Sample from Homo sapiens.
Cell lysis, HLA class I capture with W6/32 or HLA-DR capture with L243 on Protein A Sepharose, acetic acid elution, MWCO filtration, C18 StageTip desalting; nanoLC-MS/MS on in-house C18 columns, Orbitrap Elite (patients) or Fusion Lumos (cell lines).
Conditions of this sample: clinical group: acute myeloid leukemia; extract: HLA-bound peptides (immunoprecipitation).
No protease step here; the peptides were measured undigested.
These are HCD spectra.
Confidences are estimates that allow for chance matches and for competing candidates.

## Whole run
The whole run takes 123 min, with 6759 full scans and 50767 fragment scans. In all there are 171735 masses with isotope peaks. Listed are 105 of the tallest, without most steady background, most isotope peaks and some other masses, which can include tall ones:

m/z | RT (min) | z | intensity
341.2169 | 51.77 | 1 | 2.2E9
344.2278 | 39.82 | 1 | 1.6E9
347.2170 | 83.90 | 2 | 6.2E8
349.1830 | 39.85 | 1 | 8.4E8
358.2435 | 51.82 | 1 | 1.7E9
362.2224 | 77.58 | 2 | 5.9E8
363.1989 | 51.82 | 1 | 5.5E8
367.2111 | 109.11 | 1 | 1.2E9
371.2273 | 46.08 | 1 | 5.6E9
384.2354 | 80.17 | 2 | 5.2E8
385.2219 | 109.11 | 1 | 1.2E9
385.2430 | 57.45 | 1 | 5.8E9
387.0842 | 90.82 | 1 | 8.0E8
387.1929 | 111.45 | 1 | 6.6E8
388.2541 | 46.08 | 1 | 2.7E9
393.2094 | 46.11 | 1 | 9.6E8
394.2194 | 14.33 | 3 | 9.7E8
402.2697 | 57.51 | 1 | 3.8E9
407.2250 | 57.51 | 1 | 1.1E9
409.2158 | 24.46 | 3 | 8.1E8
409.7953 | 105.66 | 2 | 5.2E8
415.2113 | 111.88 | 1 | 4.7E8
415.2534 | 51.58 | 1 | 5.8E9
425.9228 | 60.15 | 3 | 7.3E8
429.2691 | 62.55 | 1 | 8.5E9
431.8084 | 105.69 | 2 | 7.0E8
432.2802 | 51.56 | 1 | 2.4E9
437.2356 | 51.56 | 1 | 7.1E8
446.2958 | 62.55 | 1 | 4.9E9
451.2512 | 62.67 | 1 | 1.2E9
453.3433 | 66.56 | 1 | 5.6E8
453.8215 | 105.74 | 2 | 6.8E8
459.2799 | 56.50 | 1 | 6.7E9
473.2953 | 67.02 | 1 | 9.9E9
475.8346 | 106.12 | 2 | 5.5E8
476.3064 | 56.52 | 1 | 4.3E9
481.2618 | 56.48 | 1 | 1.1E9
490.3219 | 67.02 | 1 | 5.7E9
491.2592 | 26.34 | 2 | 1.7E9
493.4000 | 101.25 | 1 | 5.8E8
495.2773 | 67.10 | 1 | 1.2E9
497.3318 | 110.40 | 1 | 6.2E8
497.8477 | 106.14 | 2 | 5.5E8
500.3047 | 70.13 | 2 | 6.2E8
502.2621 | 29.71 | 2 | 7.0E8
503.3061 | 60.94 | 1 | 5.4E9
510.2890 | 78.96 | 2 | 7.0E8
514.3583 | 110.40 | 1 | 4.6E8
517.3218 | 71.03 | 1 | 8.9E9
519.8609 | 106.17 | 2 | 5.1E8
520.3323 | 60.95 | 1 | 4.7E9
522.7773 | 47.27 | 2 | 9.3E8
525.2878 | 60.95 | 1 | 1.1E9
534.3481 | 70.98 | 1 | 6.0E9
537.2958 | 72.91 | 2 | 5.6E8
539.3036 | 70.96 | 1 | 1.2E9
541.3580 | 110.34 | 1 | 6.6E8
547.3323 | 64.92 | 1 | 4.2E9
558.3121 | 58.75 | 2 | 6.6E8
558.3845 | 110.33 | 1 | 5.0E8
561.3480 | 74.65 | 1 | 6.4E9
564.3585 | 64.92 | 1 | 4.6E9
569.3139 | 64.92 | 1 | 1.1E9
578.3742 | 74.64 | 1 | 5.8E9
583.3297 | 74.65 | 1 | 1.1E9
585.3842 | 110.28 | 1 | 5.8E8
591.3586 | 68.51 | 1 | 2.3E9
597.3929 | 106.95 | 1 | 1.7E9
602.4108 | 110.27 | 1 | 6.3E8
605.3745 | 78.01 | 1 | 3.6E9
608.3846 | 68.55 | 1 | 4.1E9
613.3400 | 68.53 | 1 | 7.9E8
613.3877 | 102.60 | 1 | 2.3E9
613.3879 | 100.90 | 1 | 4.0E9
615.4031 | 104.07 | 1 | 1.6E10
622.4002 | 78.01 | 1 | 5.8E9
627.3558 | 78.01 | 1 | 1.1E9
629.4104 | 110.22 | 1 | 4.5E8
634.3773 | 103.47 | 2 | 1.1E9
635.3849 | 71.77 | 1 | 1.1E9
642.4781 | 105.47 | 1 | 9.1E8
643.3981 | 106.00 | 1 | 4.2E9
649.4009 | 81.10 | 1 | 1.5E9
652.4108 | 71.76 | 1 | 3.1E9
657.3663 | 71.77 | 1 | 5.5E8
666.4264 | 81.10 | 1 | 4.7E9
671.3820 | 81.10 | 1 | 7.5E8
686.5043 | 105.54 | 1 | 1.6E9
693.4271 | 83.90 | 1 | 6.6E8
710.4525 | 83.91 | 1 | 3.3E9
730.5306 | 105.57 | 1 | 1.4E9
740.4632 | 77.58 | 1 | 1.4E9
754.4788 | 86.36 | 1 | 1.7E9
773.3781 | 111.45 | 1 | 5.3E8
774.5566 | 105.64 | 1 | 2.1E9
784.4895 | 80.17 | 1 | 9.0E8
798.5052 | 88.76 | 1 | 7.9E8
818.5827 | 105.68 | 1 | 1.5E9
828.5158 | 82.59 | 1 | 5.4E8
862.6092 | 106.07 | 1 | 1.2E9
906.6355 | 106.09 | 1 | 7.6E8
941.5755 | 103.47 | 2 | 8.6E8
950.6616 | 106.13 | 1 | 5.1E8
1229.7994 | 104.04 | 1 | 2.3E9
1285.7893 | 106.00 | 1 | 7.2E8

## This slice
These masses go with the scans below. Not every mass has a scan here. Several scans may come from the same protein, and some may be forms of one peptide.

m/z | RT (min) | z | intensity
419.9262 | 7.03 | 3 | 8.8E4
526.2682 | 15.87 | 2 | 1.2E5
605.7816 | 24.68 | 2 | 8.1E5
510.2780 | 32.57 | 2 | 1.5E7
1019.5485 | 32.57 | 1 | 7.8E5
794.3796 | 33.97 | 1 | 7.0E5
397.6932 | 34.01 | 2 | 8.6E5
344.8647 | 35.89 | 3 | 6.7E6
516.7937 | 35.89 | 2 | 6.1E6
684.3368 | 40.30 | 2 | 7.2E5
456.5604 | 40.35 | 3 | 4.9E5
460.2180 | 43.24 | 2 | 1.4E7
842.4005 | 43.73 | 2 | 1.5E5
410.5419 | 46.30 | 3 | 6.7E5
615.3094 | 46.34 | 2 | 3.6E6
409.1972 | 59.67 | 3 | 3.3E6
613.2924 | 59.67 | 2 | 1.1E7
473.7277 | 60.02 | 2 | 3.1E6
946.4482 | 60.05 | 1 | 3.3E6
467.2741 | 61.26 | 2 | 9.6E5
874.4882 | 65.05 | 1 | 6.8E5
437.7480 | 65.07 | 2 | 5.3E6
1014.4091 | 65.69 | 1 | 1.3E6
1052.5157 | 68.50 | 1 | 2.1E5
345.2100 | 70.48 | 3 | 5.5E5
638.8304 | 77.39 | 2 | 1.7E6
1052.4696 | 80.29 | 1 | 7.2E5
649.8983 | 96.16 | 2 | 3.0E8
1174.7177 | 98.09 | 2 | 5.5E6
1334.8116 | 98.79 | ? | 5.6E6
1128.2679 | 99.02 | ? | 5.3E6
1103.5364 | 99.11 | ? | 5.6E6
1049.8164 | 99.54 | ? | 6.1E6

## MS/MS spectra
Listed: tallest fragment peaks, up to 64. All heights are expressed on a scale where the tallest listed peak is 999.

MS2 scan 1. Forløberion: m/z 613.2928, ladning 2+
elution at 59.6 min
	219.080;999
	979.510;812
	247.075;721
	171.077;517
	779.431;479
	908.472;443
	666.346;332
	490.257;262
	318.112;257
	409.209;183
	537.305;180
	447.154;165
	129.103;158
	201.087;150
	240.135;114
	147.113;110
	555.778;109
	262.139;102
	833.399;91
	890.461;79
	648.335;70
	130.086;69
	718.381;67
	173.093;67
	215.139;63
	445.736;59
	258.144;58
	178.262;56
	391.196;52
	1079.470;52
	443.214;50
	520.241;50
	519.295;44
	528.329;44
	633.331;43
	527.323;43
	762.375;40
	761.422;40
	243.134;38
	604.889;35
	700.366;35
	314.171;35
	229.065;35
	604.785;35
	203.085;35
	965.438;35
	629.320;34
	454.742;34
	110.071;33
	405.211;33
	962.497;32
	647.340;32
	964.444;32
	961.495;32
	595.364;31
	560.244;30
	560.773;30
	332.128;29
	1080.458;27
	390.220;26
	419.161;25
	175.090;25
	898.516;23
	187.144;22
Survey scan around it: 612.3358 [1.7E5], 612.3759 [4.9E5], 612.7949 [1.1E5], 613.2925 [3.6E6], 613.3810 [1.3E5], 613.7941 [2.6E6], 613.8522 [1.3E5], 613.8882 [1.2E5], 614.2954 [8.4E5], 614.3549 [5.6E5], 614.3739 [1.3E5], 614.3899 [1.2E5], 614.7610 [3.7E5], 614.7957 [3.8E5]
Interpreted peaks:
129.103 → y1-H2O
130.086 → y1-NH3
147.113 → y1
173.093 → int(AE-CO)
175.090 → int(MA-CO)
201.087 → int(AE)
203.085 → int(MA)
215.139 → int(EI-CO)
219.080 → a2
229.065 → b2-H2O
240.135 → int(EK-H2O)
243.134 → int(EI)
247.075 → b2
258.144 → int(EK)
262.139 → y2
314.171 → int(AEI)
318.112 → b3
332.128 → int(MAE)
390.220 → y6(2+)
391.196 → y3-H2O
405.211 → int(EKF)
409.209 → y3
419.161 → a4
443.214 → int(AEIE)
445.736 → y7-H2O(2+)
447.154 → b4
454.742 → y7(2+)
490.257 → y8(2+)
519.295 → y4-H2O
520.241 → int(EKFD)
537.305 → y4
555.778 → y9(2+)
560.244 → b5
648.335 → y5-H2O
666.346 → y5
761.422 → y6-H2O
779.431 → y6
890.461 → y7-H2O
908.472 → y7
961.495 → y8-H2O
962.497 → y8-H2O+i
964.444 → b8
979.510 → y8
1079.470 → b9
Suggested sequence: DMAEIEKFDK
Assignment confidence: confident, 99%
Protein: Thymosin beta-4 (TMSB4X, P62328)

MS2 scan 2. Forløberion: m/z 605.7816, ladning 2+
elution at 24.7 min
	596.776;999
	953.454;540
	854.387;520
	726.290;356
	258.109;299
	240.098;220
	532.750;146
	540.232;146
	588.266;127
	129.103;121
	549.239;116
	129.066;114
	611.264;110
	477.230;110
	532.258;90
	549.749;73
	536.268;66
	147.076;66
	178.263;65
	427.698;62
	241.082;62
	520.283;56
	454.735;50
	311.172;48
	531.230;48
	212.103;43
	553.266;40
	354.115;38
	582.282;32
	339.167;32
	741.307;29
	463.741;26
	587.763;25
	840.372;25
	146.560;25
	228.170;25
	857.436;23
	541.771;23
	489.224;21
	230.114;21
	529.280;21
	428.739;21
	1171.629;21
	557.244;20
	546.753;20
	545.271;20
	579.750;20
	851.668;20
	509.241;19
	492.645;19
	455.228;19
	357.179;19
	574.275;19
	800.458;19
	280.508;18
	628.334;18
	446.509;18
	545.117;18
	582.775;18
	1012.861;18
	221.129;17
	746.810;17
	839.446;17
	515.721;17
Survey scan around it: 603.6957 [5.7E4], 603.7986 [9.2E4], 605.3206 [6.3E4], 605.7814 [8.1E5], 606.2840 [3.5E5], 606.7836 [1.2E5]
Interpreted peaks: no assignments
Suggested sequence: none found

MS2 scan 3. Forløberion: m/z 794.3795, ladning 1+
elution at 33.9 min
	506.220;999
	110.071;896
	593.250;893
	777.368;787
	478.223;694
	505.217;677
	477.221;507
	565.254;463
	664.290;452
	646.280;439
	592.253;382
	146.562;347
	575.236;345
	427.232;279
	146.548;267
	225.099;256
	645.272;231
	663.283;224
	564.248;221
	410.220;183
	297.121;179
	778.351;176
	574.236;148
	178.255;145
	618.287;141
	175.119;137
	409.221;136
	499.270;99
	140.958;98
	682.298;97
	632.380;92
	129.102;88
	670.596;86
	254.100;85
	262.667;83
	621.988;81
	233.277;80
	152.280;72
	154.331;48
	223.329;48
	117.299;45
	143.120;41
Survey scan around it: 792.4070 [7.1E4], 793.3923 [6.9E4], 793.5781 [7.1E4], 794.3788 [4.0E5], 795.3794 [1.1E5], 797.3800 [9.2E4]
Interpreted peaks:
110.071 → H immonium
297.121 → b3
409.221 → y4-H2O
427.232 → y4
477.221 → a5
505.217 → b5
574.236 → b6-H2O
592.253 → b6
645.272 → b7-H2O
663.283 → b7
Suggested sequence: [Gln->pyro-Glu]-QQGAHSAL
Assignment confidence: confident, 99%
Protein: Matrin-3 (MATR3, P43243)

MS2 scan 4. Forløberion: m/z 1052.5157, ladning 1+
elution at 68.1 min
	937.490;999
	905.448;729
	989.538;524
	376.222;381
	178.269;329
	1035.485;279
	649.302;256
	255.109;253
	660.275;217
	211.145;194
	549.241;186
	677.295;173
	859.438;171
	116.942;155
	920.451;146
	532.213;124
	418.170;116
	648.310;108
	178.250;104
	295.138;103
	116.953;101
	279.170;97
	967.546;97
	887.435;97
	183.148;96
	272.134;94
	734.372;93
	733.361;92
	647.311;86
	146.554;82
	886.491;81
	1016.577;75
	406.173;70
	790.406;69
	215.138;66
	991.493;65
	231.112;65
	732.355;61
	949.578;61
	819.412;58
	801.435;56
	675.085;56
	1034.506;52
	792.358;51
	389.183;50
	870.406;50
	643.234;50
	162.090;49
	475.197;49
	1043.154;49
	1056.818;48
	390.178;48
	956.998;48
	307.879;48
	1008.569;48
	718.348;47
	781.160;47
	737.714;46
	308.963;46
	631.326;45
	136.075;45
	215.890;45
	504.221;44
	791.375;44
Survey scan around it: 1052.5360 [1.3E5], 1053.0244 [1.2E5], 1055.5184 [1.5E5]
Interpreted peaks:
136.075 → Y immonium
272.134 → b2
279.170 → y2
376.222 → y3
406.173 → int(YGGQ)
475.197 → b4-NH3
532.213 → b5-NH3
549.241 → b5
649.302 → a6
660.275 → b6-NH3
677.295 → b6
859.438 → a8
870.406 → b8-NH3
887.435 → b8
937.490 → y8
1034.506 → prec-H2O
1035.485 → prec-NH3
Suggested sequence: DRYGGQPLF
Assignment confidence: confident, 99%
Protein: Heterogeneous nuclear ribonucleoprotein U-like protein 2 (HNRNPUL2, Q1KMD3)

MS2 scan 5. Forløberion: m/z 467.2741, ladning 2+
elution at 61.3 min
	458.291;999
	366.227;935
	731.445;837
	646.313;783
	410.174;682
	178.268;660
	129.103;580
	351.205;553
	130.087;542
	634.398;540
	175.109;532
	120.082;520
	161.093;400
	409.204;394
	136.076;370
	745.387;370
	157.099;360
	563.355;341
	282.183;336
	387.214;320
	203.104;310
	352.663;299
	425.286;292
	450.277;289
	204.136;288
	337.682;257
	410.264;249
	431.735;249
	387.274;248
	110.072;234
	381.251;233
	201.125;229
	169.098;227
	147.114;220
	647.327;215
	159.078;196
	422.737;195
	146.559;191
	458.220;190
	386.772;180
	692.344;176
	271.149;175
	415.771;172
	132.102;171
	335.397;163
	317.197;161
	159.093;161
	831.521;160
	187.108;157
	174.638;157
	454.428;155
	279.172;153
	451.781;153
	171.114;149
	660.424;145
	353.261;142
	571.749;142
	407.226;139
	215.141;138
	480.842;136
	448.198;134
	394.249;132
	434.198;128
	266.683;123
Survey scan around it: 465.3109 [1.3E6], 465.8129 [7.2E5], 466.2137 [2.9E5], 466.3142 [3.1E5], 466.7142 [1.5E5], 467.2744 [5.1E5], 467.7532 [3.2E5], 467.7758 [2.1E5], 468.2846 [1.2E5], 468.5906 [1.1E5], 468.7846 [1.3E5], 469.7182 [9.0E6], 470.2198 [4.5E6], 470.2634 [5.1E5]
Interpreted peaks:
120.082 → F immonium
129.103 → y1-H2O
130.087 → y1-NH3
147.114 → y1
175.109 → a2
187.108 → y2-NH3
203.104 → b2
204.136 → y2
282.183 → y5(2+)
351.205 → y3
366.227 → y7(2+)
381.251 → int(PALV)
450.277 → y4
563.355 → y5
634.398 → y6
731.445 → y7
Suggested sequence: TTPALVFGK
Assignment confidence: confident, 99%
Protein: Matrin-3 (MATR3, P43243)

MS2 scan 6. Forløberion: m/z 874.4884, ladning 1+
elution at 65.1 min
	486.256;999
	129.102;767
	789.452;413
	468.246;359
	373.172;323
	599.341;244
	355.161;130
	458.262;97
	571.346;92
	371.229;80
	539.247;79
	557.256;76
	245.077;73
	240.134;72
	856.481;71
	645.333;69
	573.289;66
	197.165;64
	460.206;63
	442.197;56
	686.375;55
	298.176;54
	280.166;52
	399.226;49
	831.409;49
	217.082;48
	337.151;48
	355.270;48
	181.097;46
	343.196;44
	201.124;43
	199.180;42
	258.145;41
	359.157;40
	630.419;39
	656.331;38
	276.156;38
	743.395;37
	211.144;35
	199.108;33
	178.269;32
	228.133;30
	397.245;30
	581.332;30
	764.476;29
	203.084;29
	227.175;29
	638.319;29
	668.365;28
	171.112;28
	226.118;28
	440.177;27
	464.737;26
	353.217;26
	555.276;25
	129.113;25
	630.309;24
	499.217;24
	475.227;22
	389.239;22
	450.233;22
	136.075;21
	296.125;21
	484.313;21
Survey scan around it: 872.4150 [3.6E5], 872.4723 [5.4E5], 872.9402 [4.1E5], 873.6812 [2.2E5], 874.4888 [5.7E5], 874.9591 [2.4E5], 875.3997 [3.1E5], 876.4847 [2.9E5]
Interpreted peaks:
171.112 → y2-H2O
199.180 → int(II-CO)
201.124 → int(IS)
217.082 → a2
227.175 → int(II)
245.077 → b2
258.145 → y3-H2O
276.156 → y3
355.270 → int(KII)
371.229 → y4-H2O
373.172 → b3
389.239 → y4
458.262 → a4
468.246 → b4-H2O
484.313 → y5-H2O
486.256 → b4
571.346 → a5
581.332 → b5-H2O
599.341 → b5
630.419 → y6
668.365 → b6-H2O
686.375 → b6
743.395 → b7
856.481 → prec-H2O
Suggested sequence: DEKIISGL
Assignment confidence: confident, 99%
Protein: F-box/WD repeat-containing protein 11 (FBXW11, Q9UKB1)

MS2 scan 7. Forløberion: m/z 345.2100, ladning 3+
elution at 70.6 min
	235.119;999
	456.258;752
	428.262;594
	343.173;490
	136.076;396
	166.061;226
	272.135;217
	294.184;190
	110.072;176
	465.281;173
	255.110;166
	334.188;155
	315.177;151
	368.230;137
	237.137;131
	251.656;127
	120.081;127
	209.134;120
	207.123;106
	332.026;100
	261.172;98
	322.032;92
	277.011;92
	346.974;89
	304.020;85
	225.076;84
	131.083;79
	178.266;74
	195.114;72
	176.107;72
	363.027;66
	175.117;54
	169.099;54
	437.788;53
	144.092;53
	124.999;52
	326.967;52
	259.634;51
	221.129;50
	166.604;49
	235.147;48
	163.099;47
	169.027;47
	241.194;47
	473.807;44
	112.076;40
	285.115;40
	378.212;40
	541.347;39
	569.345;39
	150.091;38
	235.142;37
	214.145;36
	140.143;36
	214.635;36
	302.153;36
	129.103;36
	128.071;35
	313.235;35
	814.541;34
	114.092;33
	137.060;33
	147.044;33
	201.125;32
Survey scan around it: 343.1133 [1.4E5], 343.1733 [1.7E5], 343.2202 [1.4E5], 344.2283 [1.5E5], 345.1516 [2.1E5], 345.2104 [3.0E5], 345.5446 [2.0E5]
Interpreted peaks:
110.072 → H immonium
114.092 → y1-H2O
255.110 → b2-NH3
272.135 → b2
315.177 → a3
334.188 → int(PHV)
343.173 → b3
368.230 → y3
428.262 → a4
456.258 → b4
465.281 → y4
541.347 → a5
569.345 → b5
Suggested sequence: DRALLPHVL
Assignment confidence: confident, 99%
Protein: Heterogeneous nuclear ribonucleoprotein U-like protein 2 (HNRNPUL2, Q1KMD3)

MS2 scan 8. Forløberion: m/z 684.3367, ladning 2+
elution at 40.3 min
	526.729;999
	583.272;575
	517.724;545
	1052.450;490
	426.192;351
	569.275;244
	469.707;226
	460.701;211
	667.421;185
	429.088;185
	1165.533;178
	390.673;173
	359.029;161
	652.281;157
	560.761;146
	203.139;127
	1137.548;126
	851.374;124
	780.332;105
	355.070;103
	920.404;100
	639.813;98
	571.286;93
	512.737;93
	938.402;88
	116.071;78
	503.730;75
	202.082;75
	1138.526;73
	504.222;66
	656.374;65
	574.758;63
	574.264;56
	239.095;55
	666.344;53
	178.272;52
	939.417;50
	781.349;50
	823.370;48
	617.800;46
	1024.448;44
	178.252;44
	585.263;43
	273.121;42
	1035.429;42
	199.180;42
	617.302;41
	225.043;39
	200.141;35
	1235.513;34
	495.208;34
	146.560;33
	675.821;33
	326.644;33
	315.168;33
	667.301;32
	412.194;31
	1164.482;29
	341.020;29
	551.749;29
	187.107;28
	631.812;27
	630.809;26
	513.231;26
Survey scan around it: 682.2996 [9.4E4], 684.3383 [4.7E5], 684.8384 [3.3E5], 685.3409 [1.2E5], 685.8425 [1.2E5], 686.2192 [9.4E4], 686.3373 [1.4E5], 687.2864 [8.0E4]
Interpreted peaks:
202.082 → int(SN)
203.139 → y2
273.121 → int(ASN)
315.168 → int(SNI)
326.644 → b6(2+)
390.673 → b7(2+)
426.192 → b8(2+)
460.701 → b9-H2O(2+)
469.707 → b9(2+)
517.724 → b10-H2O(2+)
526.729 → b10(2+)
574.264 → b11-H2O(2+)
574.758 → b11-NH3(2+)
583.272 → b11(2+)
630.809 → b12-H2O(2+)
639.813 → b12(2+)
652.281 → b6
675.821 → prec-NH3(2+)
780.332 → b7
851.374 → b8
920.404 → b9-H2O
938.402 → b9
1035.429 → b10-NH3
1052.450 → b10
1165.533 → b11
Suggested sequence: HRGDADQASNILA
Assignment confidence: confident, 99%
Protein: Matrin-3 (MATR3, P43243)

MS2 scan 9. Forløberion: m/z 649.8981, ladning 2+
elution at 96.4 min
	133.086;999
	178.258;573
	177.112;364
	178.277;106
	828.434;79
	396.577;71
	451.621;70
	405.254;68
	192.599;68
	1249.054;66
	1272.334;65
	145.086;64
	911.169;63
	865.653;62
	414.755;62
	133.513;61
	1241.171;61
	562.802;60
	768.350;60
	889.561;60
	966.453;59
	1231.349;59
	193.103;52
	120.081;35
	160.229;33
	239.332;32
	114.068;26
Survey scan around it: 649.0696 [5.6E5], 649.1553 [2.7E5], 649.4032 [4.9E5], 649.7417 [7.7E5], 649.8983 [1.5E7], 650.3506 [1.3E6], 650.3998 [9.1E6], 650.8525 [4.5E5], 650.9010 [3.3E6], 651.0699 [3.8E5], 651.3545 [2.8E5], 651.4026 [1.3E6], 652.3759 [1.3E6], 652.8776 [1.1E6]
Interpreted peaks: no assignments
Suggested sequence: unidentified

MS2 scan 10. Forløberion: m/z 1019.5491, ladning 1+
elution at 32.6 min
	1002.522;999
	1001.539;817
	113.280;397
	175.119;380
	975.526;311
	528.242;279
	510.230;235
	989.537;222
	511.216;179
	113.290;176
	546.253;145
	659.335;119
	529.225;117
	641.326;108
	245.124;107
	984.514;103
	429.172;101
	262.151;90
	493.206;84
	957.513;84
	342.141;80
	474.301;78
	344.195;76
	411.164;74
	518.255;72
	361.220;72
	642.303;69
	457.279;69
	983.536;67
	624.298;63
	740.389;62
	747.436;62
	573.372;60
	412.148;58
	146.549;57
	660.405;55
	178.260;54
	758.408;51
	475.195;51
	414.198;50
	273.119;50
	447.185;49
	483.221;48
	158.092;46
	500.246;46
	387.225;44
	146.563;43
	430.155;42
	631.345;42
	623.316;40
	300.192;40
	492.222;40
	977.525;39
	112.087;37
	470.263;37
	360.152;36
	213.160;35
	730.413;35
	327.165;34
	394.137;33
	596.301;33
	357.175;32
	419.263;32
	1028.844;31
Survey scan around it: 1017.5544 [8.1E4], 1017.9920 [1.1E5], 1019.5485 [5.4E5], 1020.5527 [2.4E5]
Interpreted peaks:
112.087 → R-NH3 immonium
175.119 → y1
213.160 → int(VI)
245.124 → a3
262.151 → y2
273.119 → b3
300.192 → int(SVI)
360.152 → b4
361.220 → y3
387.225 → int(SSVI)
429.172 → b5-H2O
430.155 → b5-NH3
447.185 → b5
474.301 → y4
518.255 → a6
528.242 → b6-H2O
529.225 → b6-NH3
546.253 → b6
573.372 → y5
631.345 → a7
641.326 → b7-H2O
642.303 → b7-NH3
659.335 → b7
660.405 → y6
730.413 → y7-NH3
740.389 → b8-H2O
747.436 → y7
758.408 → b8
1001.539 → prec-H2O
1002.522 → prec-NH3
Suggested sequence: NGTSSVIVSR
Assignment confidence: confident, 99%
Protein: F-box/WD repeat-containing protein 11 (FBXW11, Q9UKB1)

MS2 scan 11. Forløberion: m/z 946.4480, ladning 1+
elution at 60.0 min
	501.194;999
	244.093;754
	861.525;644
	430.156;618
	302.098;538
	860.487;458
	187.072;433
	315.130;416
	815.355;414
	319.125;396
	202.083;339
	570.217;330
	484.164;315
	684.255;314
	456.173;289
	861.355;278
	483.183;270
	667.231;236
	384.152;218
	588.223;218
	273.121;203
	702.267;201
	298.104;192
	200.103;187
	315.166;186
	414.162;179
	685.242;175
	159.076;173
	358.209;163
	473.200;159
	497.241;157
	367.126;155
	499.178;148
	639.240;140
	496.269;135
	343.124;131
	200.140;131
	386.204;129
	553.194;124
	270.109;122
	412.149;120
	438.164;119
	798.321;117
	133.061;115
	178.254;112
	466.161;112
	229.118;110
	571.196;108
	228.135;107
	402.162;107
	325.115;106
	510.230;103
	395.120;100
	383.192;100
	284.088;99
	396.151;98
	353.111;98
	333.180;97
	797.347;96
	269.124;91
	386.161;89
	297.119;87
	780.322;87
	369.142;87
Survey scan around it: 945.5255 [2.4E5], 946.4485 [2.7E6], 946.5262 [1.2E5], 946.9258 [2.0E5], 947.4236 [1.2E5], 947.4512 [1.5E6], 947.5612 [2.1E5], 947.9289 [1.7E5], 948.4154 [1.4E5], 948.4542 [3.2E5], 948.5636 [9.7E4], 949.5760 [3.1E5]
Interpreted peaks:
159.076 → a2
187.072 → b2
273.121 → int(ASN)
302.098 → b3
315.130 → int(ADQ)
315.166 → int(SNI)
386.204 → int(ASNI)
402.162 → a4
412.149 → b4-H2O
430.156 → b4
473.200 → a5
483.183 → b5-H2O
484.164 → b5-NH3
501.194 → b5
570.217 → b6-H2O
571.196 → b6-NH3
588.223 → b6
684.255 → b7-H2O
685.242 → b7-NH3
702.267 → b7
797.347 → b8-H2O
798.321 → b8-NH3
815.355 → b8
Suggested sequence: DADQASNIL
Assignment confidence: confident, 99%
Protein: Matrin-3 (MATR3, P43243)

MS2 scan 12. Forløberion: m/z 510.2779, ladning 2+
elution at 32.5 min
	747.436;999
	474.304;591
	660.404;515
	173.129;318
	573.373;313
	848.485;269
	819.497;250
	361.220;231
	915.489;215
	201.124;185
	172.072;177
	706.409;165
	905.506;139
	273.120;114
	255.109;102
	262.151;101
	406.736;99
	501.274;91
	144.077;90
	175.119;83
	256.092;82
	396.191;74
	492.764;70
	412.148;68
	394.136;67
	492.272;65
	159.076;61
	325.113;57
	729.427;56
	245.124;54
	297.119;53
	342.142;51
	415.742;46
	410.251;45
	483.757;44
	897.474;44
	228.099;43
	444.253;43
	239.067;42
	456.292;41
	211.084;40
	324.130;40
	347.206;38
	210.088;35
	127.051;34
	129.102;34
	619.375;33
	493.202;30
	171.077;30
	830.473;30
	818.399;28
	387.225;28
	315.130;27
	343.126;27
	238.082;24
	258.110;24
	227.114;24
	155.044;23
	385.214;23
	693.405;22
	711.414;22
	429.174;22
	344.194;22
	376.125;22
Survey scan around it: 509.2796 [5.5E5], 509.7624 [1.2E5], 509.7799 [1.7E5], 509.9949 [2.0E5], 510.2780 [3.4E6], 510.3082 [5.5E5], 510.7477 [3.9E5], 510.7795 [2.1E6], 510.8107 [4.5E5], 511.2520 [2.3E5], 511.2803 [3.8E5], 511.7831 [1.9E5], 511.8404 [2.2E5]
Same neutral mass as scan 10, at another charge and at about the same time. Shared peaks include that scan's b3, y1, y2, y3, y4, y5, y6 and y7.
Interpreted peaks:
144.077 → a2
155.044 → b2-NH3
159.076 → int(GT)
172.072 → b2
175.119 → y1
245.124 → a3
255.109 → b3-H2O
256.092 → b3-NH3
262.151 → y2
273.120 → b3
342.142 → b4-H2O
343.126 → b4-NH3
344.194 → y3-NH3
361.220 → y3
387.225 → int(SSVI)
415.742 → y8-H2O(2+)
429.174 → b5-H2O
444.253 → y9-H2O(2+)
456.292 → y4-H2O
474.304 → y4
501.274 → prec-H2O(2+)
573.373 → y5
660.404 → y6
729.427 → y7-H2O
747.436 → y7
830.473 → y8-H2O
848.485 → y8
905.506 → y9
Suggested sequence: NGTSSVIVSR
Assignment confidence: confident, 99%
Protein: F-box/WD repeat-containing protein 11 (FBXW11, Q9UKB1)

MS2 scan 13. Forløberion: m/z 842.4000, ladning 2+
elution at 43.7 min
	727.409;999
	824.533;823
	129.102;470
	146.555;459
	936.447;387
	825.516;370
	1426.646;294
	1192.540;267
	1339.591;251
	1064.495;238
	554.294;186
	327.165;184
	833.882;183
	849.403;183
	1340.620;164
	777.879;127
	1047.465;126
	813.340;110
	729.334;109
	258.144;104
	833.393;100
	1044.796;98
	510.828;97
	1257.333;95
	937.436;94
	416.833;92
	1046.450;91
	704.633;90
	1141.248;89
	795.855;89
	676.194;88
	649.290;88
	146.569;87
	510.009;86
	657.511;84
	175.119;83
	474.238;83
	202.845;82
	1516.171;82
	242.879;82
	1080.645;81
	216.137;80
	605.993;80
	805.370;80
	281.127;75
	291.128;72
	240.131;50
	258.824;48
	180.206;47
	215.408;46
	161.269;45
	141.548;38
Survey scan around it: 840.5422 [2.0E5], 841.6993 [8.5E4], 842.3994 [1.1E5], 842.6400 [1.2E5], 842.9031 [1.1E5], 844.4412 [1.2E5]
Interpreted peaks:
240.131 → b2-H2O
258.144 → b2
291.128 → y3
327.165 → b3-H2O
474.238 → b4-H2O
649.290 → y6
777.879 → y14(2+)
833.393 → prec-H2O(2+)
833.882 → prec-NH3(2+)
849.403 → y8
936.447 → y9
1047.465 → y10-NH3
1064.495 → y10
1192.540 → y11
1426.646 → y13
Suggested sequence: [Acetyl]-SKSFQQSSLSRDSQG
Assignment confidence: confident, 99%
Protein: Matrin-3 (MATR3, P43243)

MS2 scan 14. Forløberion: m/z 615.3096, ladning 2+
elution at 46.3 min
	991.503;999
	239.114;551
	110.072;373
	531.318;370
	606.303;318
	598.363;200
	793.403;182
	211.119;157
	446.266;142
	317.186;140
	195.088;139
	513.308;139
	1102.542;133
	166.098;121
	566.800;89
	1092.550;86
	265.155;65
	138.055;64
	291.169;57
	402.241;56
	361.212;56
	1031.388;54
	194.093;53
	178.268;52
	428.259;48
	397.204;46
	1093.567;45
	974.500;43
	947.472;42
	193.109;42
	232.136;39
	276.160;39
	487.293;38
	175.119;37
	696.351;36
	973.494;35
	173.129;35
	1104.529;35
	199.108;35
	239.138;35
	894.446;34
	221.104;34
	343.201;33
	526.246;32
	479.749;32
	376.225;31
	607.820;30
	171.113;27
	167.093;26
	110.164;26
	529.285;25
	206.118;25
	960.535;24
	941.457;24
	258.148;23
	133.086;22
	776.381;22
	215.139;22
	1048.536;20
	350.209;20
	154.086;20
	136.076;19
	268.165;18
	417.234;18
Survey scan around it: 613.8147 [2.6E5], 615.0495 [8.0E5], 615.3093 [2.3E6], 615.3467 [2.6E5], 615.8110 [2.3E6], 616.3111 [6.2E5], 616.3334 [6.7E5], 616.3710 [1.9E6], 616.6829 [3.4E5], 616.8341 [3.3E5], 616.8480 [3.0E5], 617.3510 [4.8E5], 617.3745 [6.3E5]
Interpreted peaks:
110.072 → H immonium
136.076 → Y immonium
171.113 → int(GI)
175.119 → y1
199.108 → int(TP)
211.119 → a2
221.104 → b2-H2O
239.114 → b2
268.165 → int(PGI)
397.204 → y7(2+)
526.246 → y4
606.303 → prec-H2O(2+)
696.351 → y6
776.381 → y7-NH3
793.403 → y7
894.446 → y8
973.494 → y9-H2O
974.500 → y9-H2O+i
991.503 → y9
1092.550 → y10
Suggested sequence: HTPTPGIYMGR
Assignment confidence: confident, 99%
Protein: Transformer-2 protein homolog alpha (TRA2A, Q13595) (or a close relative)

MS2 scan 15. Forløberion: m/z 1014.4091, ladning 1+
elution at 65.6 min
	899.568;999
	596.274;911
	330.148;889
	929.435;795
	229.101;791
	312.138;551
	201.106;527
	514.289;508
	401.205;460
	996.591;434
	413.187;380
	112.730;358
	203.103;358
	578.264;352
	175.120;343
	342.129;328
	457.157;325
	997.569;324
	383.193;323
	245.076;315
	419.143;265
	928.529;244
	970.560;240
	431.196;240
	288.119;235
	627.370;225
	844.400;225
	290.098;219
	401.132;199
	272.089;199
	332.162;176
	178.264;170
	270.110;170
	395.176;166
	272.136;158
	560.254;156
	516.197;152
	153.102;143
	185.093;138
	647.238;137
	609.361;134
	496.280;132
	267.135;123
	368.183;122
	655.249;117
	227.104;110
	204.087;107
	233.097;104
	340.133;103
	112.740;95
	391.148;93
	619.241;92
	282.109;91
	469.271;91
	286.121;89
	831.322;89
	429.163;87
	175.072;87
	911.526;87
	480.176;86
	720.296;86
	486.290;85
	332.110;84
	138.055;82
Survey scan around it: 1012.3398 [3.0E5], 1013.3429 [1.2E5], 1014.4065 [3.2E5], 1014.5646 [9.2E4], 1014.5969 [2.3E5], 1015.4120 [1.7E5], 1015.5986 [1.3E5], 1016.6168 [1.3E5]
Interpreted peaks:
175.072 → b2
267.135 → y2
290.098 → b3
368.183 → y3
391.148 → a4
401.132 → b4-H2O
419.143 → b4
516.197 → b5
578.264 → y5-H2O
596.274 → y5
619.241 → a6
647.238 → b6
831.322 → b8-H2O
Suggested sequence: SSDEPMTTF
Assignment confidence: confident, 99%
Protein: Transcription elongation factor A protein 2 (TCEA2, Q15560)

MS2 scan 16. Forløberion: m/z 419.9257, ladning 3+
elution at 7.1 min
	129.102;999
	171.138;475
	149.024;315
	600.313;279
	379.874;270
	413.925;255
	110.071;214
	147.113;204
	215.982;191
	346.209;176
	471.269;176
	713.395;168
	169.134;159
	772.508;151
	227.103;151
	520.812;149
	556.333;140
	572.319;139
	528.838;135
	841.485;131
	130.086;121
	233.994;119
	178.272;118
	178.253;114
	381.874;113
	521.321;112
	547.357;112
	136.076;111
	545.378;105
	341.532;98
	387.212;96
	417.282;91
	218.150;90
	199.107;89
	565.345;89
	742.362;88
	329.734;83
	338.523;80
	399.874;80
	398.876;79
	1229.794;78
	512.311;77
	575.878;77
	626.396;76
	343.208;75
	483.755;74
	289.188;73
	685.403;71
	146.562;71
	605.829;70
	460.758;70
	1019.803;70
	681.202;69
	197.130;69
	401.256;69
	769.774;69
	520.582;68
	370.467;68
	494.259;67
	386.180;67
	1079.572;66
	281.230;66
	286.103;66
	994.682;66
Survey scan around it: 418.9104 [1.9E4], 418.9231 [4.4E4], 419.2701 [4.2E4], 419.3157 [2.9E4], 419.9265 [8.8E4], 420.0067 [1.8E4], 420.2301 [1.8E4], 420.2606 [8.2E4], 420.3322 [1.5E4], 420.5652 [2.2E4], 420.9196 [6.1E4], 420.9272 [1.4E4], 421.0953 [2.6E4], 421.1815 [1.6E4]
Interpreted peaks:
129.102 → y1-H2O
130.086 → y1-NH3
147.113 → y1
218.150 → y2
289.188 → y3
329.734 → y6(2+)
343.208 → b3
413.925 → prec-H2O(3+)
417.282 → y4
471.269 → b4
520.812 → b9(2+)
545.378 → y5
556.333 → b10(2+)
572.319 → a5
600.313 → b5
685.403 → a6
713.395 → b6
841.485 → b7
Suggested sequence: RVSQELKKAAK
Assignment confidence: confident, 99%
Protein: Protein Atg16l2 (ATG16L2, Q8NAA4)

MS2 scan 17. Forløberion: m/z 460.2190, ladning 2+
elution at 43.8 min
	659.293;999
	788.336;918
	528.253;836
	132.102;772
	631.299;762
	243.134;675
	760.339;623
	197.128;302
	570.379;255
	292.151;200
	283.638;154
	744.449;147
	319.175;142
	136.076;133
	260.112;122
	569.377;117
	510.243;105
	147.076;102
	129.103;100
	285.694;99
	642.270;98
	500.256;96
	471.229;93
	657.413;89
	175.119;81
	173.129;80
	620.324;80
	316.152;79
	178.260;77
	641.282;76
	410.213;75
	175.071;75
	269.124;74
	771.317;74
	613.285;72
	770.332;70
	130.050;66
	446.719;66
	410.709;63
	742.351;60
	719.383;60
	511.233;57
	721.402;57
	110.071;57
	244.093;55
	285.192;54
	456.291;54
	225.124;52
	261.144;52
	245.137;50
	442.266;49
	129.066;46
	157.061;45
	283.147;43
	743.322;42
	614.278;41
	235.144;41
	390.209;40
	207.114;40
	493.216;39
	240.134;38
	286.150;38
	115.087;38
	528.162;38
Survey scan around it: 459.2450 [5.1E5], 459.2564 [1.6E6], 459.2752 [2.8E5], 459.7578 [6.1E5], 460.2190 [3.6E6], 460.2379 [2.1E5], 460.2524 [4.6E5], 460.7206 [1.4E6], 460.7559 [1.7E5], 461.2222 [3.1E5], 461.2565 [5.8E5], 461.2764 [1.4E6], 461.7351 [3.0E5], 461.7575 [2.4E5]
Interpreted peaks:
132.102 → y1
243.134 → y2-H2O
261.144 → y2
269.124 → b2-NH3
286.150 → b2
471.229 → b4
500.256 → a5
510.243 → b5-H2O
528.253 → b5
631.299 → a6
641.282 → b6-H2O
642.270 → b6-NH3
659.293 → b6
760.339 → a7
770.332 → b7-H2O
788.336 → b7
Suggested sequence: ERANGMEL
Assignment confidence: confident, 99%
Protein: Transformer-2 protein homolog alpha (TRA2A, Q13595) (or a close relative)

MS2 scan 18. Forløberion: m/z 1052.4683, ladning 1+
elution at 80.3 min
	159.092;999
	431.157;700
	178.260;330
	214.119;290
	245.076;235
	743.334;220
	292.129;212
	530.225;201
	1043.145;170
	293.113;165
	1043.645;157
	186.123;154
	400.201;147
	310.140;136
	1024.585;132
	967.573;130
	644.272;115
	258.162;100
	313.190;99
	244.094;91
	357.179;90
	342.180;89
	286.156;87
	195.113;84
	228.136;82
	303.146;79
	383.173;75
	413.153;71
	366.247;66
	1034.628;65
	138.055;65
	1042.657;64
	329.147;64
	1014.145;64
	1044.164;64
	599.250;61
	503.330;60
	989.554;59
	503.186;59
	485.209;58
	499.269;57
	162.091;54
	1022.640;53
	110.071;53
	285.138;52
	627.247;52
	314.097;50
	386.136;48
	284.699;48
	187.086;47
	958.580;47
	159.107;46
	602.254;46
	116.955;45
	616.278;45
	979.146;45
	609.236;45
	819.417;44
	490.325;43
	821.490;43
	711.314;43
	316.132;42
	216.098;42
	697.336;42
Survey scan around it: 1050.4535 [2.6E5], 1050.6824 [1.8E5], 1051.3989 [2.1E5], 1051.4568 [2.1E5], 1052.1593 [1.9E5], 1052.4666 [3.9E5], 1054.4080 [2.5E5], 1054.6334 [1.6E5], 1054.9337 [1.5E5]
Interpreted peaks:
159.092 → W immonium
245.076 → b2
292.129 → y2-H2O
310.140 → y2
313.190 → int(VNV)
342.180 → int(NVQ)
400.201 → int(WVN)
431.157 → b3
499.269 → int(WVNV)
530.225 → b4
616.278 → a5
627.247 → b5-NH3
644.272 → b5
743.334 → b6
Suggested sequence: DEWVNVQY
Assignment confidence: confident, 98%
Protein: Pleckstrin homology domain-containing family M member 1 (PLEKHM1, Q9Y4G2)

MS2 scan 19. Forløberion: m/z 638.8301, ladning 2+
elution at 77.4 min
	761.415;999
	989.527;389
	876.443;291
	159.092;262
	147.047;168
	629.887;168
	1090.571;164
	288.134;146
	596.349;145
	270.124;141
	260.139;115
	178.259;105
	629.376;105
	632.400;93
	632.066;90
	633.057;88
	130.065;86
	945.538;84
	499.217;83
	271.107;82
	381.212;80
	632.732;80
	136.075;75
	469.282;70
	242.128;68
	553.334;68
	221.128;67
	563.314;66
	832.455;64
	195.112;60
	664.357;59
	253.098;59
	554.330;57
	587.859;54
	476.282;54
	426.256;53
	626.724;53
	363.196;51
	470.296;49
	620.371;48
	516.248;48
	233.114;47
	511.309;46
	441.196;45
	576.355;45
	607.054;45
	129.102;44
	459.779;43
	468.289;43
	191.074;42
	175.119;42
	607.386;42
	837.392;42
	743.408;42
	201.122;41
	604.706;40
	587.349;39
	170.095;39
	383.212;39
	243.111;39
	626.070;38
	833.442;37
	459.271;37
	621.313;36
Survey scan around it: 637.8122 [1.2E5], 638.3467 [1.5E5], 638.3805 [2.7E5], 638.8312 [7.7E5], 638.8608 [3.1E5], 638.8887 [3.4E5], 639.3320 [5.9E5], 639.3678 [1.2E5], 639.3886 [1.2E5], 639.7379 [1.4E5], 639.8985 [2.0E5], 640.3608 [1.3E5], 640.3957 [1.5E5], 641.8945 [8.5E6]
Interpreted peaks:
159.092 → W immonium
175.119 → y1
201.122 → int(SL)
260.139 → a2
270.124 → b2-H2O
288.134 → b2
363.196 → y3
381.212 → y7(2+)
383.212 → b3-H2O
476.282 → y4
516.248 → b4
563.314 → y5
664.357 → y6
743.408 → y7-H2O
761.415 → y7
876.443 → y8
989.527 → y9
1090.571 → y10
Suggested sequence: WTLDPTSLSTR
Assignment confidence: confident, 99%
Protein: Aladin (AAAS, Q9NRG9)

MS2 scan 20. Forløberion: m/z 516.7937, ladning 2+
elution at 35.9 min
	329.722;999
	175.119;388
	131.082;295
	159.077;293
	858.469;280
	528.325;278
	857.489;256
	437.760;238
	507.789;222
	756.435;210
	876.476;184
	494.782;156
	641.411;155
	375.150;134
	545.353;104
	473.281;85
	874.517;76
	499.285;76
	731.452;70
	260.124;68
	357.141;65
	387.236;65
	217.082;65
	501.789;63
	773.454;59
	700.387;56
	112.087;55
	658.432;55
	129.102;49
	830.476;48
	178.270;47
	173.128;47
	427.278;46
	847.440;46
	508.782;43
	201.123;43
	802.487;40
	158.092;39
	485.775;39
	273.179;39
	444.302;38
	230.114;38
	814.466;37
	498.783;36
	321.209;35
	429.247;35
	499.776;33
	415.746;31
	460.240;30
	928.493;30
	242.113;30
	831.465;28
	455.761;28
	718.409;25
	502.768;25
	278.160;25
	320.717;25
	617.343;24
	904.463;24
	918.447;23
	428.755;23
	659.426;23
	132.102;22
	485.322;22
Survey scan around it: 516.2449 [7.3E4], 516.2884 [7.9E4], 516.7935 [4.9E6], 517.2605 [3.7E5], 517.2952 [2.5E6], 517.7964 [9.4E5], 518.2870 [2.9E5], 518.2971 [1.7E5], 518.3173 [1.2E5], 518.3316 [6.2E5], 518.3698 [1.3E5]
Interpreted peaks:
112.087 → R-NH3 immonium
131.082 → a2
158.092 → y1-NH3
159.077 → b2
175.119 → y1
217.082 → int(TD)
242.113 → b3-H2O
260.124 → b3
273.179 → y4(2+)
320.717 → y5-H2O(2+)
321.209 → y5-NH3(2+)
329.722 → y5(2+)
357.141 → b4-H2O
375.150 → b4
387.236 → y6(2+)
427.278 → y3-NH3
428.755 → y7-H2O(2+)
429.247 → y7-NH3(2+)
437.760 → y7(2+)
444.302 → y3
473.281 → y8(2+)
507.789 → prec-H2O(2+)
528.325 → y4-NH3
545.353 → y4
641.411 → y5-NH3
658.432 → y5
756.435 → y6-NH3
773.454 → y6
830.476 → a8
857.489 → y7-NH3
858.469 → b8
874.517 → y7
Suggested sequence: SATDITLRR
Assignment confidence: confident, 99%
Protein: F-box/WD repeat-containing protein 11 (FBXW11, Q9UKB1)

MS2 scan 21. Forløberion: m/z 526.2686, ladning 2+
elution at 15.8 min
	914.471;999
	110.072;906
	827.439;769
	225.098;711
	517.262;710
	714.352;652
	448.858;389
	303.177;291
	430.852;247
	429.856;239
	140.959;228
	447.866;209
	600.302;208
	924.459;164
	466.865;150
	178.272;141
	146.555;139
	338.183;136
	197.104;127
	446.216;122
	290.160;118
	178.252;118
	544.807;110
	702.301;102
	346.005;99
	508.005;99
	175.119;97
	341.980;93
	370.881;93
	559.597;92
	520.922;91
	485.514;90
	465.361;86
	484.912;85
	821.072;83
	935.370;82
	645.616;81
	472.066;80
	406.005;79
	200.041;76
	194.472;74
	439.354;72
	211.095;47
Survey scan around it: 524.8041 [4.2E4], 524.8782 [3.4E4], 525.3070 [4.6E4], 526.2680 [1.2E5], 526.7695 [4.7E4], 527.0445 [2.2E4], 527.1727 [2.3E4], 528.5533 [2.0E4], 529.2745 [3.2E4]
Interpreted peaks:
110.072 → H immonium
175.119 → y1
197.104 → a2
225.098 → b2
303.177 → y2
338.183 → b3
517.262 → prec-H2O(2+)
714.352 → y7
827.439 → y8
914.471 → y9
Suggested sequence: HSIGGAPEQR
Assignment confidence: confident, 99%
Protein: Protein Atg16l2 (ATG16L2, Q8NAA4)

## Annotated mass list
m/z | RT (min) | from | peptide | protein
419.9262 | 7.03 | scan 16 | RVSQELKKAAK | ATG16L2
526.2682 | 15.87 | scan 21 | HSIGGAPEQR | ATG16L2
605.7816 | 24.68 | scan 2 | unknown | -
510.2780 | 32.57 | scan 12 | NGTSSVIVSR | FBXW11
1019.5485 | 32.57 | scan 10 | NGTSSVIVSR | FBXW11
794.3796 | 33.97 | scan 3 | [Gln->pyro-Glu]-QQGAHSAL | MATR3
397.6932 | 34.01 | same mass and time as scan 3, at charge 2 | [Gln->pyro-Glu]-QQGAHSAL | MATR3
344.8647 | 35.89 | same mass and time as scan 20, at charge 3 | SATDITLRR | FBXW11
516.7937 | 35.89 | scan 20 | SATDITLRR | FBXW11
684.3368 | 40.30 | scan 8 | HRGDADQASNILA | MATR3
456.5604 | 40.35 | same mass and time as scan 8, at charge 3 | HRGDADQASNILA | MATR3
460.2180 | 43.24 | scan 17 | ERANGMEL | TRA2A (or a close relative)
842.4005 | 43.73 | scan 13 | [Acetyl]-SKSFQQSSLSRDSQG | MATR3
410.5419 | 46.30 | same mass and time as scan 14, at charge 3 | HTPTPGIYMGR | TRA2A (or a close relative)
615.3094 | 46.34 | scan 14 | HTPTPGIYMGR | TRA2A (or a close relative)
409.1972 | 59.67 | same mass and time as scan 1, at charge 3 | DMAEIEKFDK | TMSB4X
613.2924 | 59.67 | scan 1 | DMAEIEKFDK | TMSB4X
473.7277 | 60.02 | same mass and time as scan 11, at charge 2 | DADQASNIL | MATR3
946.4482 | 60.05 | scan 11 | DADQASNIL | MATR3
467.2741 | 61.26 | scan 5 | TTPALVFGK | MATR3
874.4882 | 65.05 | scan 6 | DEKIISGL | FBXW11
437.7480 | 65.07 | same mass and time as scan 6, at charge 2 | DEKIISGL | FBXW11
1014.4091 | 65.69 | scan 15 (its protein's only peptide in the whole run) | SSDEPMTTF | TCEA2 (rests on one peptide)
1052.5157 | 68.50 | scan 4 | DRYGGQPLF | HNRNPUL2
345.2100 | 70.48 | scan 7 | DRALLPHVL | HNRNPUL2
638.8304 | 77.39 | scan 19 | WTLDPTSLSTR | AAAS
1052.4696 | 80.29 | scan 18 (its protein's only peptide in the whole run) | DEWVNVQY | PLEKHM1 (rests on one peptide)
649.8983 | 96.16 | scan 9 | likely a PEG-type polymer or detergent, one of a series with steps of C2H4O | -
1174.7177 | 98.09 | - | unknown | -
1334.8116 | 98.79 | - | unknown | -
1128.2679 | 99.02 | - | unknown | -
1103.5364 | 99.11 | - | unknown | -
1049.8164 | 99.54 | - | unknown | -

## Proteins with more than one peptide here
- Scans 3, 5, 8, 11 and 13: 5 peptides of Matrin-3 (MATR3, P43243). These scans cover residues 2-16, 66-73, 101-113 and 456-464 of its 847 residues.
- Scans 4 and 7: 2 peptides of Heterogeneous nuclear ribonucleoprotein U-like protein 2 (HNRNPUL2, Q1KMD3). These scans cover residues 262-270 and 396-404 of its 747 residues.
- Scans 6, 10, 12 and 20: 3 peptides of F-box/WD repeat-containing protein 11 (FBXW11, Q9UKB1). These scans cover residues 52-61, 250-257 and 349-357 of its 542 residues.
- Scans 14 and 17: 2 peptides of Transformer-2 protein homolog alpha (TRA2A, Q13595). These scans cover residues 178-185 and 201-211 of its 282 residues. Each could also come from a close relative.
- Scans 16 and 21: 2 peptides of Protein Atg16l2 (ATG16L2, Q8NAA4). These scans cover residues 220-230 and 303-312 of its 619 residues.